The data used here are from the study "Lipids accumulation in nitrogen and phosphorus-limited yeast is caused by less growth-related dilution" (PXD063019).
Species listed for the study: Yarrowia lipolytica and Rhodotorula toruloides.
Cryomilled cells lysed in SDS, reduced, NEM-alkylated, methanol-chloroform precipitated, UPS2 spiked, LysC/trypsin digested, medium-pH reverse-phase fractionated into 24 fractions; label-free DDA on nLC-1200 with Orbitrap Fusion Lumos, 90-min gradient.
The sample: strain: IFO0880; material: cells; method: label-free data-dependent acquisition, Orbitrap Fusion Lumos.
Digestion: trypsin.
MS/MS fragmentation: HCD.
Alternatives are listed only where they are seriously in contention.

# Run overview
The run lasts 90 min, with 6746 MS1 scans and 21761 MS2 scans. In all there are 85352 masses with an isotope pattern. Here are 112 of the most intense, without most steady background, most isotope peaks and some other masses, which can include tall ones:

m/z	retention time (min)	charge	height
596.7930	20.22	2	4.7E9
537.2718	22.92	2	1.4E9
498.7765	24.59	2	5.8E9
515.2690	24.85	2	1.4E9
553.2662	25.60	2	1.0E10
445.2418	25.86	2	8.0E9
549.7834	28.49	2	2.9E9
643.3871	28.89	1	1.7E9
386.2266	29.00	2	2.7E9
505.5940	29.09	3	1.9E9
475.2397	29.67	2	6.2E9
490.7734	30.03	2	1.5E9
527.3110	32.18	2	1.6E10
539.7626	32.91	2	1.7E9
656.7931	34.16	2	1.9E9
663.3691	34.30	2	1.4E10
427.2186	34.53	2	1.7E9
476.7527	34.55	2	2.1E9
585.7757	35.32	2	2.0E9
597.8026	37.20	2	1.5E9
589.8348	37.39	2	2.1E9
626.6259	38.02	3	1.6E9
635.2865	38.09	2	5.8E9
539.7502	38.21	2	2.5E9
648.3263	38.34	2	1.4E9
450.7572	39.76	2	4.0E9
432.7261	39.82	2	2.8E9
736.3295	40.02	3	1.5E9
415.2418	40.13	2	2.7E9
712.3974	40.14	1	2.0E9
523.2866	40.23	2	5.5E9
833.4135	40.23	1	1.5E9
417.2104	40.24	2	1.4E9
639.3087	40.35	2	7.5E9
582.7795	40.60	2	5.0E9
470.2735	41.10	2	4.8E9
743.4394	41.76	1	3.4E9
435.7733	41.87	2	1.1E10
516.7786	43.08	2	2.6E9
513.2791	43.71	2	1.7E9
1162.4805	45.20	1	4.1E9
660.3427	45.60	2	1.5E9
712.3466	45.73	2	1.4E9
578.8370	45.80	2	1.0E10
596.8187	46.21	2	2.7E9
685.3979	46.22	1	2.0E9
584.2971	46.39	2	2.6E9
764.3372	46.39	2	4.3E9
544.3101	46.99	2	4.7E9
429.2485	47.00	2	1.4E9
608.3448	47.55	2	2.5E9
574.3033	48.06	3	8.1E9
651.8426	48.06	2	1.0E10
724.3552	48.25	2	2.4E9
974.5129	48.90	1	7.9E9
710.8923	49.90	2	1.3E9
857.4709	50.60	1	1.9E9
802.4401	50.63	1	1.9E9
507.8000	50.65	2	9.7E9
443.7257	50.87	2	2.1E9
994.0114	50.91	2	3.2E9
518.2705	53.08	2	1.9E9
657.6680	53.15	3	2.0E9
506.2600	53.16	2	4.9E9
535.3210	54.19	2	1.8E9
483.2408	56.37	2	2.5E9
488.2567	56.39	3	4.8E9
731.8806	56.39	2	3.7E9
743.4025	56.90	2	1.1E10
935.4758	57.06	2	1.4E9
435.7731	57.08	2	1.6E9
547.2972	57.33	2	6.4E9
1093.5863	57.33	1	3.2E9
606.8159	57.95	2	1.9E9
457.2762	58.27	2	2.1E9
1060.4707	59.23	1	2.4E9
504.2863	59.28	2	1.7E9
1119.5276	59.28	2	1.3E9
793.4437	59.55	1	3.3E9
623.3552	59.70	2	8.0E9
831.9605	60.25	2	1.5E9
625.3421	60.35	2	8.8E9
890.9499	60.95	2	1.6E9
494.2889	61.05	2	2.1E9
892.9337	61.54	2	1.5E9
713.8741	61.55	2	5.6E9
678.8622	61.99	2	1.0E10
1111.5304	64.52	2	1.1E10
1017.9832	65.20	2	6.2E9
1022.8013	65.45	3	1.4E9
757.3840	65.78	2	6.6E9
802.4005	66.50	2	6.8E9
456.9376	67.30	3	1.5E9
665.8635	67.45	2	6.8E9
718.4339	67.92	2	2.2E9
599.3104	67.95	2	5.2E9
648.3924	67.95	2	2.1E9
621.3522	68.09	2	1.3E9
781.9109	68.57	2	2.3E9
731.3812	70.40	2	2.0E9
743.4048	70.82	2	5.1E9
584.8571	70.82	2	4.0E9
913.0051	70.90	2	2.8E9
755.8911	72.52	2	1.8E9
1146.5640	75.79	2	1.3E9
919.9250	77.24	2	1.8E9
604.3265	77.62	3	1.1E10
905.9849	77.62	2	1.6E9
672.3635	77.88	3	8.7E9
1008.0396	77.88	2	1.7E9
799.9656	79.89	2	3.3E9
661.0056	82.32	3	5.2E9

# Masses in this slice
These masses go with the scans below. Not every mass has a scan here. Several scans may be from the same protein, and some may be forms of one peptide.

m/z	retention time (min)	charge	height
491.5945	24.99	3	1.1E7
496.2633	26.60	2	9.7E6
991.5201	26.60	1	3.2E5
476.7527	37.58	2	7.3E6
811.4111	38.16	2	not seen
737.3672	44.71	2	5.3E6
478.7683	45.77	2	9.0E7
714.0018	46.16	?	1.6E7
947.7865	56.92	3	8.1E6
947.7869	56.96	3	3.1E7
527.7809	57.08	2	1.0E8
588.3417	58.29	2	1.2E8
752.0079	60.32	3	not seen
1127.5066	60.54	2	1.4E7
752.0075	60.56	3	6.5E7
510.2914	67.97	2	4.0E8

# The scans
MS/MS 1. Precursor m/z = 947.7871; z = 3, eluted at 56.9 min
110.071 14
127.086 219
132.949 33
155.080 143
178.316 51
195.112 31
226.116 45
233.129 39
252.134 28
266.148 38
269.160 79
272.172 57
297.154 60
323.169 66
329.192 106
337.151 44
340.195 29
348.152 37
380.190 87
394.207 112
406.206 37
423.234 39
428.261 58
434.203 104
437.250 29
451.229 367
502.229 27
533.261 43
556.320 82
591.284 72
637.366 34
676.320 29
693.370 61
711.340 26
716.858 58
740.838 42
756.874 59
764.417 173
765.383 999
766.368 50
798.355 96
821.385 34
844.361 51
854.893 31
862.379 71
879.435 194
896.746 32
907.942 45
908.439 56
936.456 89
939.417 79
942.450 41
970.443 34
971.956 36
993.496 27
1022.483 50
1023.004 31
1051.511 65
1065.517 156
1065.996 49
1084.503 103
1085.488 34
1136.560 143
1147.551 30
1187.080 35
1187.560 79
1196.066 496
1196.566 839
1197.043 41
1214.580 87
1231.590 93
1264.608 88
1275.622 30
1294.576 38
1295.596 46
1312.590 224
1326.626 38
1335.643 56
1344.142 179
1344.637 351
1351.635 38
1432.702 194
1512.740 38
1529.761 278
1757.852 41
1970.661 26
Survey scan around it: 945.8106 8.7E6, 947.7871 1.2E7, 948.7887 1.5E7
Ion assignments: y2 +PR (272.17); y3 +G (329.19); y4 +V (428.26); y5 +Q (556.32); y6 +H (693.37); y7 +A (764.42); y8 +D (879.44); y9 +W (1065.52); y9^2 (533.26); y10 +A (1136.56); y11 +Q (1264.61); y12 +A (1335.64); y13 +P (1432.70); y13^2 (716.86); y14 +P (1529.76); y14^2 (765.38); y16 +PM (1757.85); y17^2 +G (907.94); y18^2 +G (936.46); y19^2 +A (971.96); y20^2 +T (1022.48); y21^2 +S (1066.00); y22^2 +Y (1147.55); y23^2 +P (1196.07); y24^2 +A (1231.59); y25^2 +Q (1295.60); y26^2 +P (1344.14); b2 +GP (155.08); b3 +P (252.13); b4 +Q (380.19); b5 +A (451.23); b7 +PY (711.34); b12 (1084.50); b14 +PM (1312.59); y14-17 (1512.74); y14-17^2 (756.87); y23-18^2 (1187.08); y23-17^2 (1187.56); b5-17 (434.20); b14-18 (1294.58); a2 (127.09); a5 (423.23); internal PP (195.11); internal PQ (226.12); internal PPA (266.15); internal PQA (297.15); internal PPQ (323.17); internal PYS (348.15); internal PPQA (394.21); imm(H) (110.07); y17^2 isotope (908.44); y23^2 isotope (1196.57); y26^2 isotope (1344.64)
Match: GPPQAPYSTAGGPMPPAQAWDAHQVGPR [confident]
Source protein: BHLH domain-containing protein (FGENESH: predicted gene_5.282, A0A0K3CI37)

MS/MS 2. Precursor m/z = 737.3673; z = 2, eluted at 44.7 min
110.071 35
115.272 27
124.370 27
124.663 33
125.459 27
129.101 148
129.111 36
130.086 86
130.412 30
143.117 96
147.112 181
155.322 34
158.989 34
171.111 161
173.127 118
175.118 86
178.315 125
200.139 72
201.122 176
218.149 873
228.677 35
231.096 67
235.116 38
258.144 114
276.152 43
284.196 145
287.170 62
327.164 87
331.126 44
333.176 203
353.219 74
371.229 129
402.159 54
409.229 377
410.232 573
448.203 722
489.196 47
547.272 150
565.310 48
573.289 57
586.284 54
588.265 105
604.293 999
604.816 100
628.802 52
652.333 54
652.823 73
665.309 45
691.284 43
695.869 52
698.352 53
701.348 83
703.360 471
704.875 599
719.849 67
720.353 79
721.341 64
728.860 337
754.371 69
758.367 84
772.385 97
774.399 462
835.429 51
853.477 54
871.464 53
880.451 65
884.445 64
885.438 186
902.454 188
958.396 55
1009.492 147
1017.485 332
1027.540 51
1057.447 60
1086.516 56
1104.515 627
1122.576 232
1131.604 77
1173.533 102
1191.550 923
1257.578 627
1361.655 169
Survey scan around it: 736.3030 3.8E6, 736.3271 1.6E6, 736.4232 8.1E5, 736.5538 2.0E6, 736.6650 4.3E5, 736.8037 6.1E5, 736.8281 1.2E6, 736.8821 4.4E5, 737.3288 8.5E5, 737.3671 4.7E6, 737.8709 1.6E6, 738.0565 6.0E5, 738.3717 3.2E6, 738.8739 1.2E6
Ion assignments: -
Match: none found
A peptide near this m/z would explain some peaks: LGLSSDQAVGVDGEK, charge 2, m/z 737.87; its peaks: y1 (147.11); b2 (171.11); b3 (284.20); y3 (333.18); b4 (371.23); y4 (448.20); y5 (547.27); b6 (573.29); y6 (604.29); b7 (701.35); y7 (703.36); b8 (772.39); y8 (774.40); y9 (902.45); y10 (1017.49); b11 (1027.54); y11 (1104.52); y12 (1191.55); y14 (1361.66)

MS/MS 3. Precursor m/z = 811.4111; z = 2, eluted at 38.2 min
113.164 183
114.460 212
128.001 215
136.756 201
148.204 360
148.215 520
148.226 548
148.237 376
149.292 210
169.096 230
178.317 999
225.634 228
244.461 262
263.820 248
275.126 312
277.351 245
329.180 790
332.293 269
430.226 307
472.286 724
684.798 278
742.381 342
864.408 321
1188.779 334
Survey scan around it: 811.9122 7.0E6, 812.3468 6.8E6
Ion assignments: b4 (329.18); b5 +T (430.23)
Match: VASATPGGASPAASPAPAAA [possible]
Source protein: General transcription and DNA repair factor IIH subunit TFB4 (FGENESH: predicted gene_13.85, A0A0K3CL71), if the peptide is right

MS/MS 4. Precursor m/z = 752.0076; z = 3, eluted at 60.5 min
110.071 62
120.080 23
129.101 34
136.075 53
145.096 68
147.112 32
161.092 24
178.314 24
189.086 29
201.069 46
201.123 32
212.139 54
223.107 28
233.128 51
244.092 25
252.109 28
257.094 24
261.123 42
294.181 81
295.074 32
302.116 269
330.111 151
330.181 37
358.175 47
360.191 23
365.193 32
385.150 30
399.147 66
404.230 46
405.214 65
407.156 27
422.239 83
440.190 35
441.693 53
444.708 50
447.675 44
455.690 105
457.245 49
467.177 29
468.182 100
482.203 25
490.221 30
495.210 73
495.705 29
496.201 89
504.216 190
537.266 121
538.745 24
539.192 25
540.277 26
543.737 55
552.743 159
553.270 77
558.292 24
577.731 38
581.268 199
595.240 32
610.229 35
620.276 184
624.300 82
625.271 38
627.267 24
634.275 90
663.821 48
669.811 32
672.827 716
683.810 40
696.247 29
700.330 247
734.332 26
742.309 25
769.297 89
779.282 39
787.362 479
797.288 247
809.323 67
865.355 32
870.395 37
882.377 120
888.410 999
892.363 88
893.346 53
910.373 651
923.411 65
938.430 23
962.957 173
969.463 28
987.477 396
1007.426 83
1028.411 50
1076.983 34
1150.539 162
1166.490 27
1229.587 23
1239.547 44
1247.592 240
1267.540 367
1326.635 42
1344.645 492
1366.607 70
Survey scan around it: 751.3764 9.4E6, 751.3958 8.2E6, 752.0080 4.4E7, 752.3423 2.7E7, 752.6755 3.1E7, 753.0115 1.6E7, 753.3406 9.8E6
Ion assignments: y1 +K (147.11); y2 +F (294.18); y3 +Q (422.24); y4 +D (537.27); y5 +Y (700.33); y6 +S (787.36); y7 +T (888.41); y7^2 (444.71); y8 +V (987.48); y9 +Y (1150.54); y10 +P (1247.59); y10^2 (624.30); y11 +P (1344.65); y11^2 (672.83); y16^2 (962.96); y17^2 +C(nem) (1076.98); b2 +TC(nem) (330.11); b6 (797.29); b6^2 (399.15); b7 +L (910.37); b7^2 (455.69); b8 +P (1007.43); b8^2 (504.22); b9^2 +P (552.74); b10 +Y (1267.54); b10^2 (634.28); b11 +V (1366.61); b11^2 (683.81); b12^2 +T (734.33); y1-18 (129.10); y3-18 (404.23); y3-17 (405.21); y7-18 (870.40); y8-18 (969.46); y10-18 (1229.59); y11-18 (1326.64); y11-18^2 (663.82); b6-18 (779.28); b7-18 (892.36); b7-17 (893.35); b8-18^2 (495.21); b8-17^2 (495.71); b9-18^2 (543.74); b10-18^2 (625.27); a2 (302.12); a6 (769.30); a7 (882.38); a10 (1239.55); internal TS-28 (161.09); internal TS (189.09); internal VT (201.12); internal PY-28 (233.13); internal EN (244.09); internal NH (252.11); internal PY (261.12); internal PPY (358.18); internal PYV (360.19); internal NHL (365.19); internal YDQ (407.16); internal PPYV (457.25); internal TSYD (467.18); internal SENH (468.18); internal PPYVT (558.29); imm(H) (110.07); imm(F) (120.08); imm(Y) (136.08)
Match: TC(nem)SENHLPPYVTSYDQFK [confident]
Source protein: Putative peroxiredoxin (AAT19DRAFT_13262, A0A2T0AE18)

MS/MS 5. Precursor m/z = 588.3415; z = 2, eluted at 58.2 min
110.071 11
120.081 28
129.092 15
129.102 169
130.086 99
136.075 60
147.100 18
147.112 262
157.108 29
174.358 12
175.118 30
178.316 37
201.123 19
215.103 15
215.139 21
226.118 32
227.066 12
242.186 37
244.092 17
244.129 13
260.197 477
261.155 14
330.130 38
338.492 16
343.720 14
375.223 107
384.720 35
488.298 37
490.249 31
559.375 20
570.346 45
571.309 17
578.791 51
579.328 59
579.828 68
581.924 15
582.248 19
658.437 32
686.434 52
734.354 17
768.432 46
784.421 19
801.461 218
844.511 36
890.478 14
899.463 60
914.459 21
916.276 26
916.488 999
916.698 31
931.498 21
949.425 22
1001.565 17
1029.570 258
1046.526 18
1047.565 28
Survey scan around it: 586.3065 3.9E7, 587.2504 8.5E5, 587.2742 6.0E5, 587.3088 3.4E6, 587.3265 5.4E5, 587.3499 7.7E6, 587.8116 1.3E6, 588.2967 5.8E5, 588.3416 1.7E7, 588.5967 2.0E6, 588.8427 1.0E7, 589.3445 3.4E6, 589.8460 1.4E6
Ion assignments: y1 +K (147.11); y2 +L (260.20); y3 +D (375.22); y4 +D (490.25); b4 (488.30); b6 +VV (686.43); b6^2 (343.72); b7 +D (801.46); b8 +D (916.49); b9 +L (1029.57); y1-18 (129.10); y1-17 (130.09); y2-18 (242.19); y5-18 (571.31); y9-18 (1001.57); b8-17 (899.46); a6 (658.44); p-17^2 (579.83); internal VD (215.10); internal VDD (330.13); imm(F) (120.08)
Match: RFALVVDDLK [confident]
Source protein: Putative peroxiredoxin (AAT19DRAFT_13262, A0A2T0AE18)

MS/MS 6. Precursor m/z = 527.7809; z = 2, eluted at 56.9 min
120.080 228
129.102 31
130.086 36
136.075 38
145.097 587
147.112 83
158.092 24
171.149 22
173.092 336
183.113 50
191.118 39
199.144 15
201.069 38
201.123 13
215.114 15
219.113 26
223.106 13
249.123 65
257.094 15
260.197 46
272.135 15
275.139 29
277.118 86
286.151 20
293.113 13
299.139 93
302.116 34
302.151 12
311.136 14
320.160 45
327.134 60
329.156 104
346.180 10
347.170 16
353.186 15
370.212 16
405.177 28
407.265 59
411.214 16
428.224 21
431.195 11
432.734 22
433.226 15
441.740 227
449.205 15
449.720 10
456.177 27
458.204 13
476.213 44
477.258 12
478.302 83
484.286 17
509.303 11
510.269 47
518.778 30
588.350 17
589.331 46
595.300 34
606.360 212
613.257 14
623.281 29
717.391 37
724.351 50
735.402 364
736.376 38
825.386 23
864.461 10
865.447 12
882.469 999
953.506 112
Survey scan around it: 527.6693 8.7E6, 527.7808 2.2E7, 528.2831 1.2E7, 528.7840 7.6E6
Ion assignments: y1 +K (147.11); y2 +L (260.20); y3 +F (407.27); y4 +A (478.30); y5 +Q (606.36); y6 +E (735.40); y7 +F (882.47); y7^2 (441.74); y8 +A (953.51); y8^2 (477.26); b2 +TA (173.09); b3 +F (320.16); b4 +E (449.21); y1-18 (129.10); y1-17 (130.09); y5-17 (589.33); y6-18 (717.39); y7-18 (864.46); y7-17 (865.45); y7-18^2 (432.73); y7-17^2 (433.23); b3-18 (302.15); b4-18 (431.20); a2 (145.10); p-18^2 (518.78); internal AF-28 (191.12); internal AF (219.11); internal FE-28 (249.12); internal FE (277.12); internal QAF (347.17); internal FEQ (405.18); internal AFEQ (476.21); imm(F) (120.08)
Match: TAFEQAFLK [confident]
Source protein: RHTO0S03e00342g1_1 (RHTO0S_03e00342g, A0A061AJU4)

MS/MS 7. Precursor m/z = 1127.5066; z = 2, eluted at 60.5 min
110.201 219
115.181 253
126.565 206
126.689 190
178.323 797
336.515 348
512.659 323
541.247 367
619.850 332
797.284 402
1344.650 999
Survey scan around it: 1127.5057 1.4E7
Ion assignments: y11 (1344.65); b6 (797.28)
Match: TC(nem)SENHLPPYVTSYDQFK [possible]
Source protein: Putative peroxiredoxin (AAT19DRAFT_13262, A0A2T0AE18), if the peptide is right

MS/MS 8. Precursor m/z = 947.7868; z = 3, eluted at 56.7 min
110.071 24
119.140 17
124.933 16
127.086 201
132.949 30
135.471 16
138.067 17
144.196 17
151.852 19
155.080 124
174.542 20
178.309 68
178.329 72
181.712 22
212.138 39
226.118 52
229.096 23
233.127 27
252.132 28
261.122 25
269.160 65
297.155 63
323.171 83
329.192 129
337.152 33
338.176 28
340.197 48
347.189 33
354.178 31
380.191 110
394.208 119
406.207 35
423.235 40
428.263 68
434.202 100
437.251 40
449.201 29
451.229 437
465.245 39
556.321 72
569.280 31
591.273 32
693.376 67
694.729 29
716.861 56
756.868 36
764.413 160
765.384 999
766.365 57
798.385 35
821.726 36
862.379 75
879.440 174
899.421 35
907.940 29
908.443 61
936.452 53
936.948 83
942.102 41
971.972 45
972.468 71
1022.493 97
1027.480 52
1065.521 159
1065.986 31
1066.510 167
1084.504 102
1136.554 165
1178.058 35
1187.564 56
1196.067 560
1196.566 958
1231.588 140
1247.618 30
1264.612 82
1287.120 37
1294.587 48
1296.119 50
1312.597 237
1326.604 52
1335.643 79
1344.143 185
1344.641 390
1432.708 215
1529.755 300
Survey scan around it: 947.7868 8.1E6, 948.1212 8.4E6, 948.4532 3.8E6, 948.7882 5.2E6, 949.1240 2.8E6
Same precursor as scan 1 and at about the same time. The peaks in common include that scan's y14^2, y17^2, y18^2, y19^2, y20^2, y23^2, y24^2 and y26^2.
Ion assignments: y3 +GPR (329.19); y4 +V (428.26); y5 +Q (556.32); y6 +H (693.38); y6^2 (347.19); y7 +A (764.41); y8 +D (879.44); y9 +W (1065.52); y10 +A (1136.55); y11 +Q (1264.61); y12 +A (1335.64); y13 +P (1432.71); y13^2 (716.86); y14 +P (1529.76); y14^2 (765.38); y17^2 +GPM (907.94); y18^2 +G (936.45); y19^2 +A (971.97); y20^2 +T (1022.49); y23^2 +PYS (1196.07); y24^2 +A (1231.59); y26^2 +PQ (1344.14); b2 +GP (155.08); b3 +P (252.13); b4 +Q (380.19); b5 +A (451.23); b8 +PYS (798.39); b9 +T (899.42); b11 +AG (1027.48); b12 +G (1084.50); b14 +PM (1312.60); y14-17^2 (756.87); y23-17^2 (1187.56); y25-17^2 (1287.12); b5-17 (434.20); b14-18 (1294.59); a2 (127.09); a5 (423.24); p-17^3 (942.10); internal PQ (226.12); internal PY-28 (233.13); internal PY (261.12); internal PQA (297.16); internal PPQ (323.17); internal PPQA (394.21); internal PYST (449.20); internal PPAQA (465.25); imm(H) (110.07); y17^2 isotope (908.44); y18^2 isotope (936.95); y19^2 isotope (972.47); y23^2 isotope (1196.57); y26^2 isotope (1344.64)
Match: GPPQAPYSTAGGPMPPAQAWDAHQVGPR [confident]
Source protein: BHLH domain-containing protein (FGENESH: predicted gene_5.282, A0A0K3CI37)

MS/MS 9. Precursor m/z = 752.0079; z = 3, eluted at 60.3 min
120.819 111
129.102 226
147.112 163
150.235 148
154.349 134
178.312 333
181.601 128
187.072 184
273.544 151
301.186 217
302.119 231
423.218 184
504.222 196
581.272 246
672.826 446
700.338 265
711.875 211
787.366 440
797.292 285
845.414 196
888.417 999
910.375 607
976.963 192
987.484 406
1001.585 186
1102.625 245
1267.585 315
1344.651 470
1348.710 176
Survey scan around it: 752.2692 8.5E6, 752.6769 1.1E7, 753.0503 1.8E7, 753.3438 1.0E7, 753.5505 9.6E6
Same precursor as scan 4 and at about the same time. Recurring here: that scan's b8^2, y1, y5, y6, y7, y8, y11 and y11^2.
Ion assignments: y1 +K (147.11); y5 (700.34); y6 +S (787.37); y7 +T (888.42); y8 +V (987.48); y11 +PPY (1344.65); y11^2 (672.83); b6 (797.29); b7 +L (910.38); b8^2 +P (504.22); y1-18 (129.10); a2 (302.12)
Match: TC(nem)SENHLPPYVTSYDQFK [probable]
Source protein: Putative peroxiredoxin (AAT19DRAFT_13262, A0A2T0AE18)

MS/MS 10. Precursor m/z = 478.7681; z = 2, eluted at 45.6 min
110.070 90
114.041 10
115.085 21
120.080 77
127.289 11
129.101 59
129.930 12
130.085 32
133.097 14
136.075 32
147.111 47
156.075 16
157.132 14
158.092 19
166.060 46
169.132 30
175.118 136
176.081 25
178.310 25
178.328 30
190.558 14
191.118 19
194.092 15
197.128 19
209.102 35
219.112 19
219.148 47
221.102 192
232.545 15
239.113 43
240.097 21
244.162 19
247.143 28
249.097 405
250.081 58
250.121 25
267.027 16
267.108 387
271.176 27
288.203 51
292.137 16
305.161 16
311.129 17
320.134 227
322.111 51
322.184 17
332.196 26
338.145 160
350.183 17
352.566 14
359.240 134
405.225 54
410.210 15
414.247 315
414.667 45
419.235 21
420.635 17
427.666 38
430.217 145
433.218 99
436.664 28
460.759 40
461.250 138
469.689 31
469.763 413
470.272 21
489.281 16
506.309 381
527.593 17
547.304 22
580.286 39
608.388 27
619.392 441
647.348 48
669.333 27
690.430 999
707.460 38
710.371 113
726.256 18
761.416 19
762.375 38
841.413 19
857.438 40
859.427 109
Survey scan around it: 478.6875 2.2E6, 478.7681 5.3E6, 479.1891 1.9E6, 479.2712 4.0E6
Ion assignments: y1 +R (175.12); y2 +I (288.20); y3 +A (359.24); y4 +F (506.31); y5 +L (619.39); y6 +A (690.43); y7^2 +H (414.25); b2 +EH (267.11); b3 +A (338.15); b6 +LFA (669.33); y1-17 (158.09); y2-17 (271.18); y4-17 (489.28); b2-18 (249.10); b3-18 (320.13); b4-18 (433.22); b5-18 (580.29); a2 (239.11); p-18^2 (469.76); internal FA-28 (191.12); internal HA (209.10); internal FA (219.11); internal ALF (332.20); imm(H) (110.07); imm(F) (120.08)
Match: EHALFAIR [confident]
Source protein: Ataxin-10 homolog (RHTO0S_04e09978g, A0A061AQ99)

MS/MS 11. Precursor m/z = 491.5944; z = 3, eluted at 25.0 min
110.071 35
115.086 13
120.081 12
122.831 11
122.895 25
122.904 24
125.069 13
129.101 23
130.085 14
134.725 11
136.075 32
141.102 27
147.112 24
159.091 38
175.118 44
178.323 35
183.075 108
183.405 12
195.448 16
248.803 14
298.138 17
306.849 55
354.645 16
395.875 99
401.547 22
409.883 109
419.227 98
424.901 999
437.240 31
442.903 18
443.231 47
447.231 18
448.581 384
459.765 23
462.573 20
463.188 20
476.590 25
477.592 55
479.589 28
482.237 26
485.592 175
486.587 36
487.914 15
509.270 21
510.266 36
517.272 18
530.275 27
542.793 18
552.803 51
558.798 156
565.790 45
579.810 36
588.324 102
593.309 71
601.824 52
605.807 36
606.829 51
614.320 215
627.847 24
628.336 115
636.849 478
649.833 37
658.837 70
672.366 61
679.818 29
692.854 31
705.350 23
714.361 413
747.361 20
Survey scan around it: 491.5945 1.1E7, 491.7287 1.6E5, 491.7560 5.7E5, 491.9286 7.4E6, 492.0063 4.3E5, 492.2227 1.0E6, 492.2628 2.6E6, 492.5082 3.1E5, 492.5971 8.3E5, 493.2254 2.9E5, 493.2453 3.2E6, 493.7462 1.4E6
Ion assignments: -
Match: no reliable match

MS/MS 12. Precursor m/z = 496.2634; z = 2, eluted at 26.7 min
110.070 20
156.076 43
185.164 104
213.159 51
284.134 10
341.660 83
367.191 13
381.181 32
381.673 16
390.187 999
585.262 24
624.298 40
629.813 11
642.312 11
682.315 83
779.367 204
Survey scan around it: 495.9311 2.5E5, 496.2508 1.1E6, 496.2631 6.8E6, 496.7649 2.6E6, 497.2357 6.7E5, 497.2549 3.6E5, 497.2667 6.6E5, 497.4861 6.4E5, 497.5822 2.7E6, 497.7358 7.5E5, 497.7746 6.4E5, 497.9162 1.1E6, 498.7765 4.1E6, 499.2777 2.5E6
Ion assignments: y1 +H (156.08); y2 +Q (284.13); y5 +TAE (585.26); y6 +P (682.32); y6^2 (341.66); y7 +P (779.37); y7^2 (390.19); b2 +IV (213.16); y7-18^2 (381.18); y7-17^2 (381.67); a2 (185.16); internal PPTAEQ (624.30); imm(H) (110.07)
Match: IVPPTAEQH [confident]
Source protein: FGENESH: predicted gene_5.71 protein (FGENESH: predicted gene_5.71, A0A061APW2)

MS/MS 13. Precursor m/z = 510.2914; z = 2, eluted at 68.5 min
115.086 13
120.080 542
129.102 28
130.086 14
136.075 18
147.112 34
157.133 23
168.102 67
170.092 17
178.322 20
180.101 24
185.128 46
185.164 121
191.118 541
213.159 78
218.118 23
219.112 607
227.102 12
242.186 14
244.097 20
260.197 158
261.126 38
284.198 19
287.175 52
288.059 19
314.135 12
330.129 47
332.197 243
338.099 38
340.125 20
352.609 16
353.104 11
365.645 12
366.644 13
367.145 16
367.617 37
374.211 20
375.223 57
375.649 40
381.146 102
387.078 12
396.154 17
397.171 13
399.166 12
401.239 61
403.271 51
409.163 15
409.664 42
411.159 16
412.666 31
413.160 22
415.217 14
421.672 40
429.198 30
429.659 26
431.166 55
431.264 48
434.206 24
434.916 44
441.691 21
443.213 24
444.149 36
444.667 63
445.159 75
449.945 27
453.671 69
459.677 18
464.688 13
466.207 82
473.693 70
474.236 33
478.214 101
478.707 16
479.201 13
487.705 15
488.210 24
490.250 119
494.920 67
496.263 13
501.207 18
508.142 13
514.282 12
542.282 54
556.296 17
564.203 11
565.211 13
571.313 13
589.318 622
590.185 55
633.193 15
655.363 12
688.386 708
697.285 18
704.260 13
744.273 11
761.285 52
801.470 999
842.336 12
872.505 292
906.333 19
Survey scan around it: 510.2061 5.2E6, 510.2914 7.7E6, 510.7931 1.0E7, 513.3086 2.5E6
Against scan 5, the neutral mass is about 156.10 Da lighter. Shared peaks include that scan's y1, y2, y3 and y4. Shifted by that mass: that scan's b4 to 332.20 (b3 here).
Ion assignments: y1 +K (147.11); y2 +L (260.20); y3 +D (375.22); y4 +D (490.25); y5 +V (589.32); y6 +V (688.39); y7 +L (801.47); y7^2 (401.24); y8 +A (872.51); b2 +FA (219.11); b3 +L (332.20); b4 +V (431.26); y1-18 (129.10); y1-17 (130.09); y2-18 (242.19); y5-18 (571.31); a2 (191.12); a4 (403.27); internal AL-28 (157.13); internal AL (185.13); internal LV-28 (185.16); internal LV (213.16); internal ALV (284.20); internal VDD (330.13); internal VVDD (429.20); internal VDDL (443.21); imm(F) (120.08)
Match: FALVVDDLK [confident]
Source protein: Putative peroxiredoxin (AAT19DRAFT_13262, A0A2T0AE18)

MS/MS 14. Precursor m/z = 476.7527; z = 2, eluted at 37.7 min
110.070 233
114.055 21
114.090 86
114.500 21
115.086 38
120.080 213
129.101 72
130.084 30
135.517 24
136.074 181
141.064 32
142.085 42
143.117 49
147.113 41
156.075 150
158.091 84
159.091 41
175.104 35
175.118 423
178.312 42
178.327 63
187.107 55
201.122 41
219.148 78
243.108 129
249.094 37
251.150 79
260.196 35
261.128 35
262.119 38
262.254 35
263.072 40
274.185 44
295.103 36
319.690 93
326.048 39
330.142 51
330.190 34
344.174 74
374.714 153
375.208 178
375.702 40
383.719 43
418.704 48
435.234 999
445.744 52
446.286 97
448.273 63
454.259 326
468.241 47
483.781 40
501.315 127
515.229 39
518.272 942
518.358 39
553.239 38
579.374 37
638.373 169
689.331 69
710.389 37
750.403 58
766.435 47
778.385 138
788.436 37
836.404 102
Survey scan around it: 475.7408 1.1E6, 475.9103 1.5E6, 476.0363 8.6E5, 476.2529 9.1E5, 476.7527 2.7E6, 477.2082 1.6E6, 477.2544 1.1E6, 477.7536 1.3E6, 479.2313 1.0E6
Ion assignments: -
Match: none found

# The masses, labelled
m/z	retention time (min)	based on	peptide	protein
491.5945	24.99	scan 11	no label	-
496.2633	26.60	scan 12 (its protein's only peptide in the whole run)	IVPPTAEQH	FGENESH: predicted gene_5.71 protein (A0A061APW2) (rests on one peptide)
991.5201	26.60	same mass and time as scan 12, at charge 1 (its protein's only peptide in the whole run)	IVPPTAEQH	FGENESH: predicted gene_5.71 protein (A0A061APW2) (rests on one peptide)
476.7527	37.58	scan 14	no label	-
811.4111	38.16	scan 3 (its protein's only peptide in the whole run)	VASATPGGASPAASPAPAAA (only a guess)	General transcription and DNA repair factor IIH subunit TFB4 (A0A0K3CL71), if the peptide is right (rests on one peptide)
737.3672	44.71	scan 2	no label	-
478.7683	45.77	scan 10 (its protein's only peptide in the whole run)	EHALFAIR	Ataxin-10 homolog (A0A061AQ99) (rests on one peptide)
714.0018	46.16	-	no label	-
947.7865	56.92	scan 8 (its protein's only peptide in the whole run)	GPPQAPYSTAGGPMPPAQAWDAHQVGPR	BHLH domain-containing protein (A0A0K3CI37) (rests on one peptide)
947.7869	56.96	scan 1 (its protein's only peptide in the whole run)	GPPQAPYSTAGGPMPPAQAWDAHQVGPR	BHLH domain-containing protein (A0A0K3CI37) (rests on one peptide)
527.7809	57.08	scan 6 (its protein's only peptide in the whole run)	TAFEQAFLK	RHTO0S03e00342g1_1 (A0A061AJU4) (rests on one peptide)
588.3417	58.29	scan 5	RFALVVDDLK	Putative peroxiredoxin (A0A2T0AE18)
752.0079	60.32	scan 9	TC(nem)SENHLPPYVTSYDQFK	Putative peroxiredoxin (A0A2T0AE18)
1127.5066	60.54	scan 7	TC(nem)SENHLPPYVTSYDQFK (uncertain)	Putative peroxiredoxin (A0A2T0AE18), if the peptide is right
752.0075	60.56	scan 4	TC(nem)SENHLPPYVTSYDQFK	Putative peroxiredoxin (A0A2T0AE18)
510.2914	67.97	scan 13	FALVVDDLK	Putative peroxiredoxin (A0A2T0AE18)

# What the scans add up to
- Scans 4, 5, 9 and 13: 3 peptides of Putative peroxiredoxin (AAT19DRAFT_13262, A0A2T0AE18). These scans cover residues 58-75 and 137-146 of its 170 residues. Scan 7 may belong here too.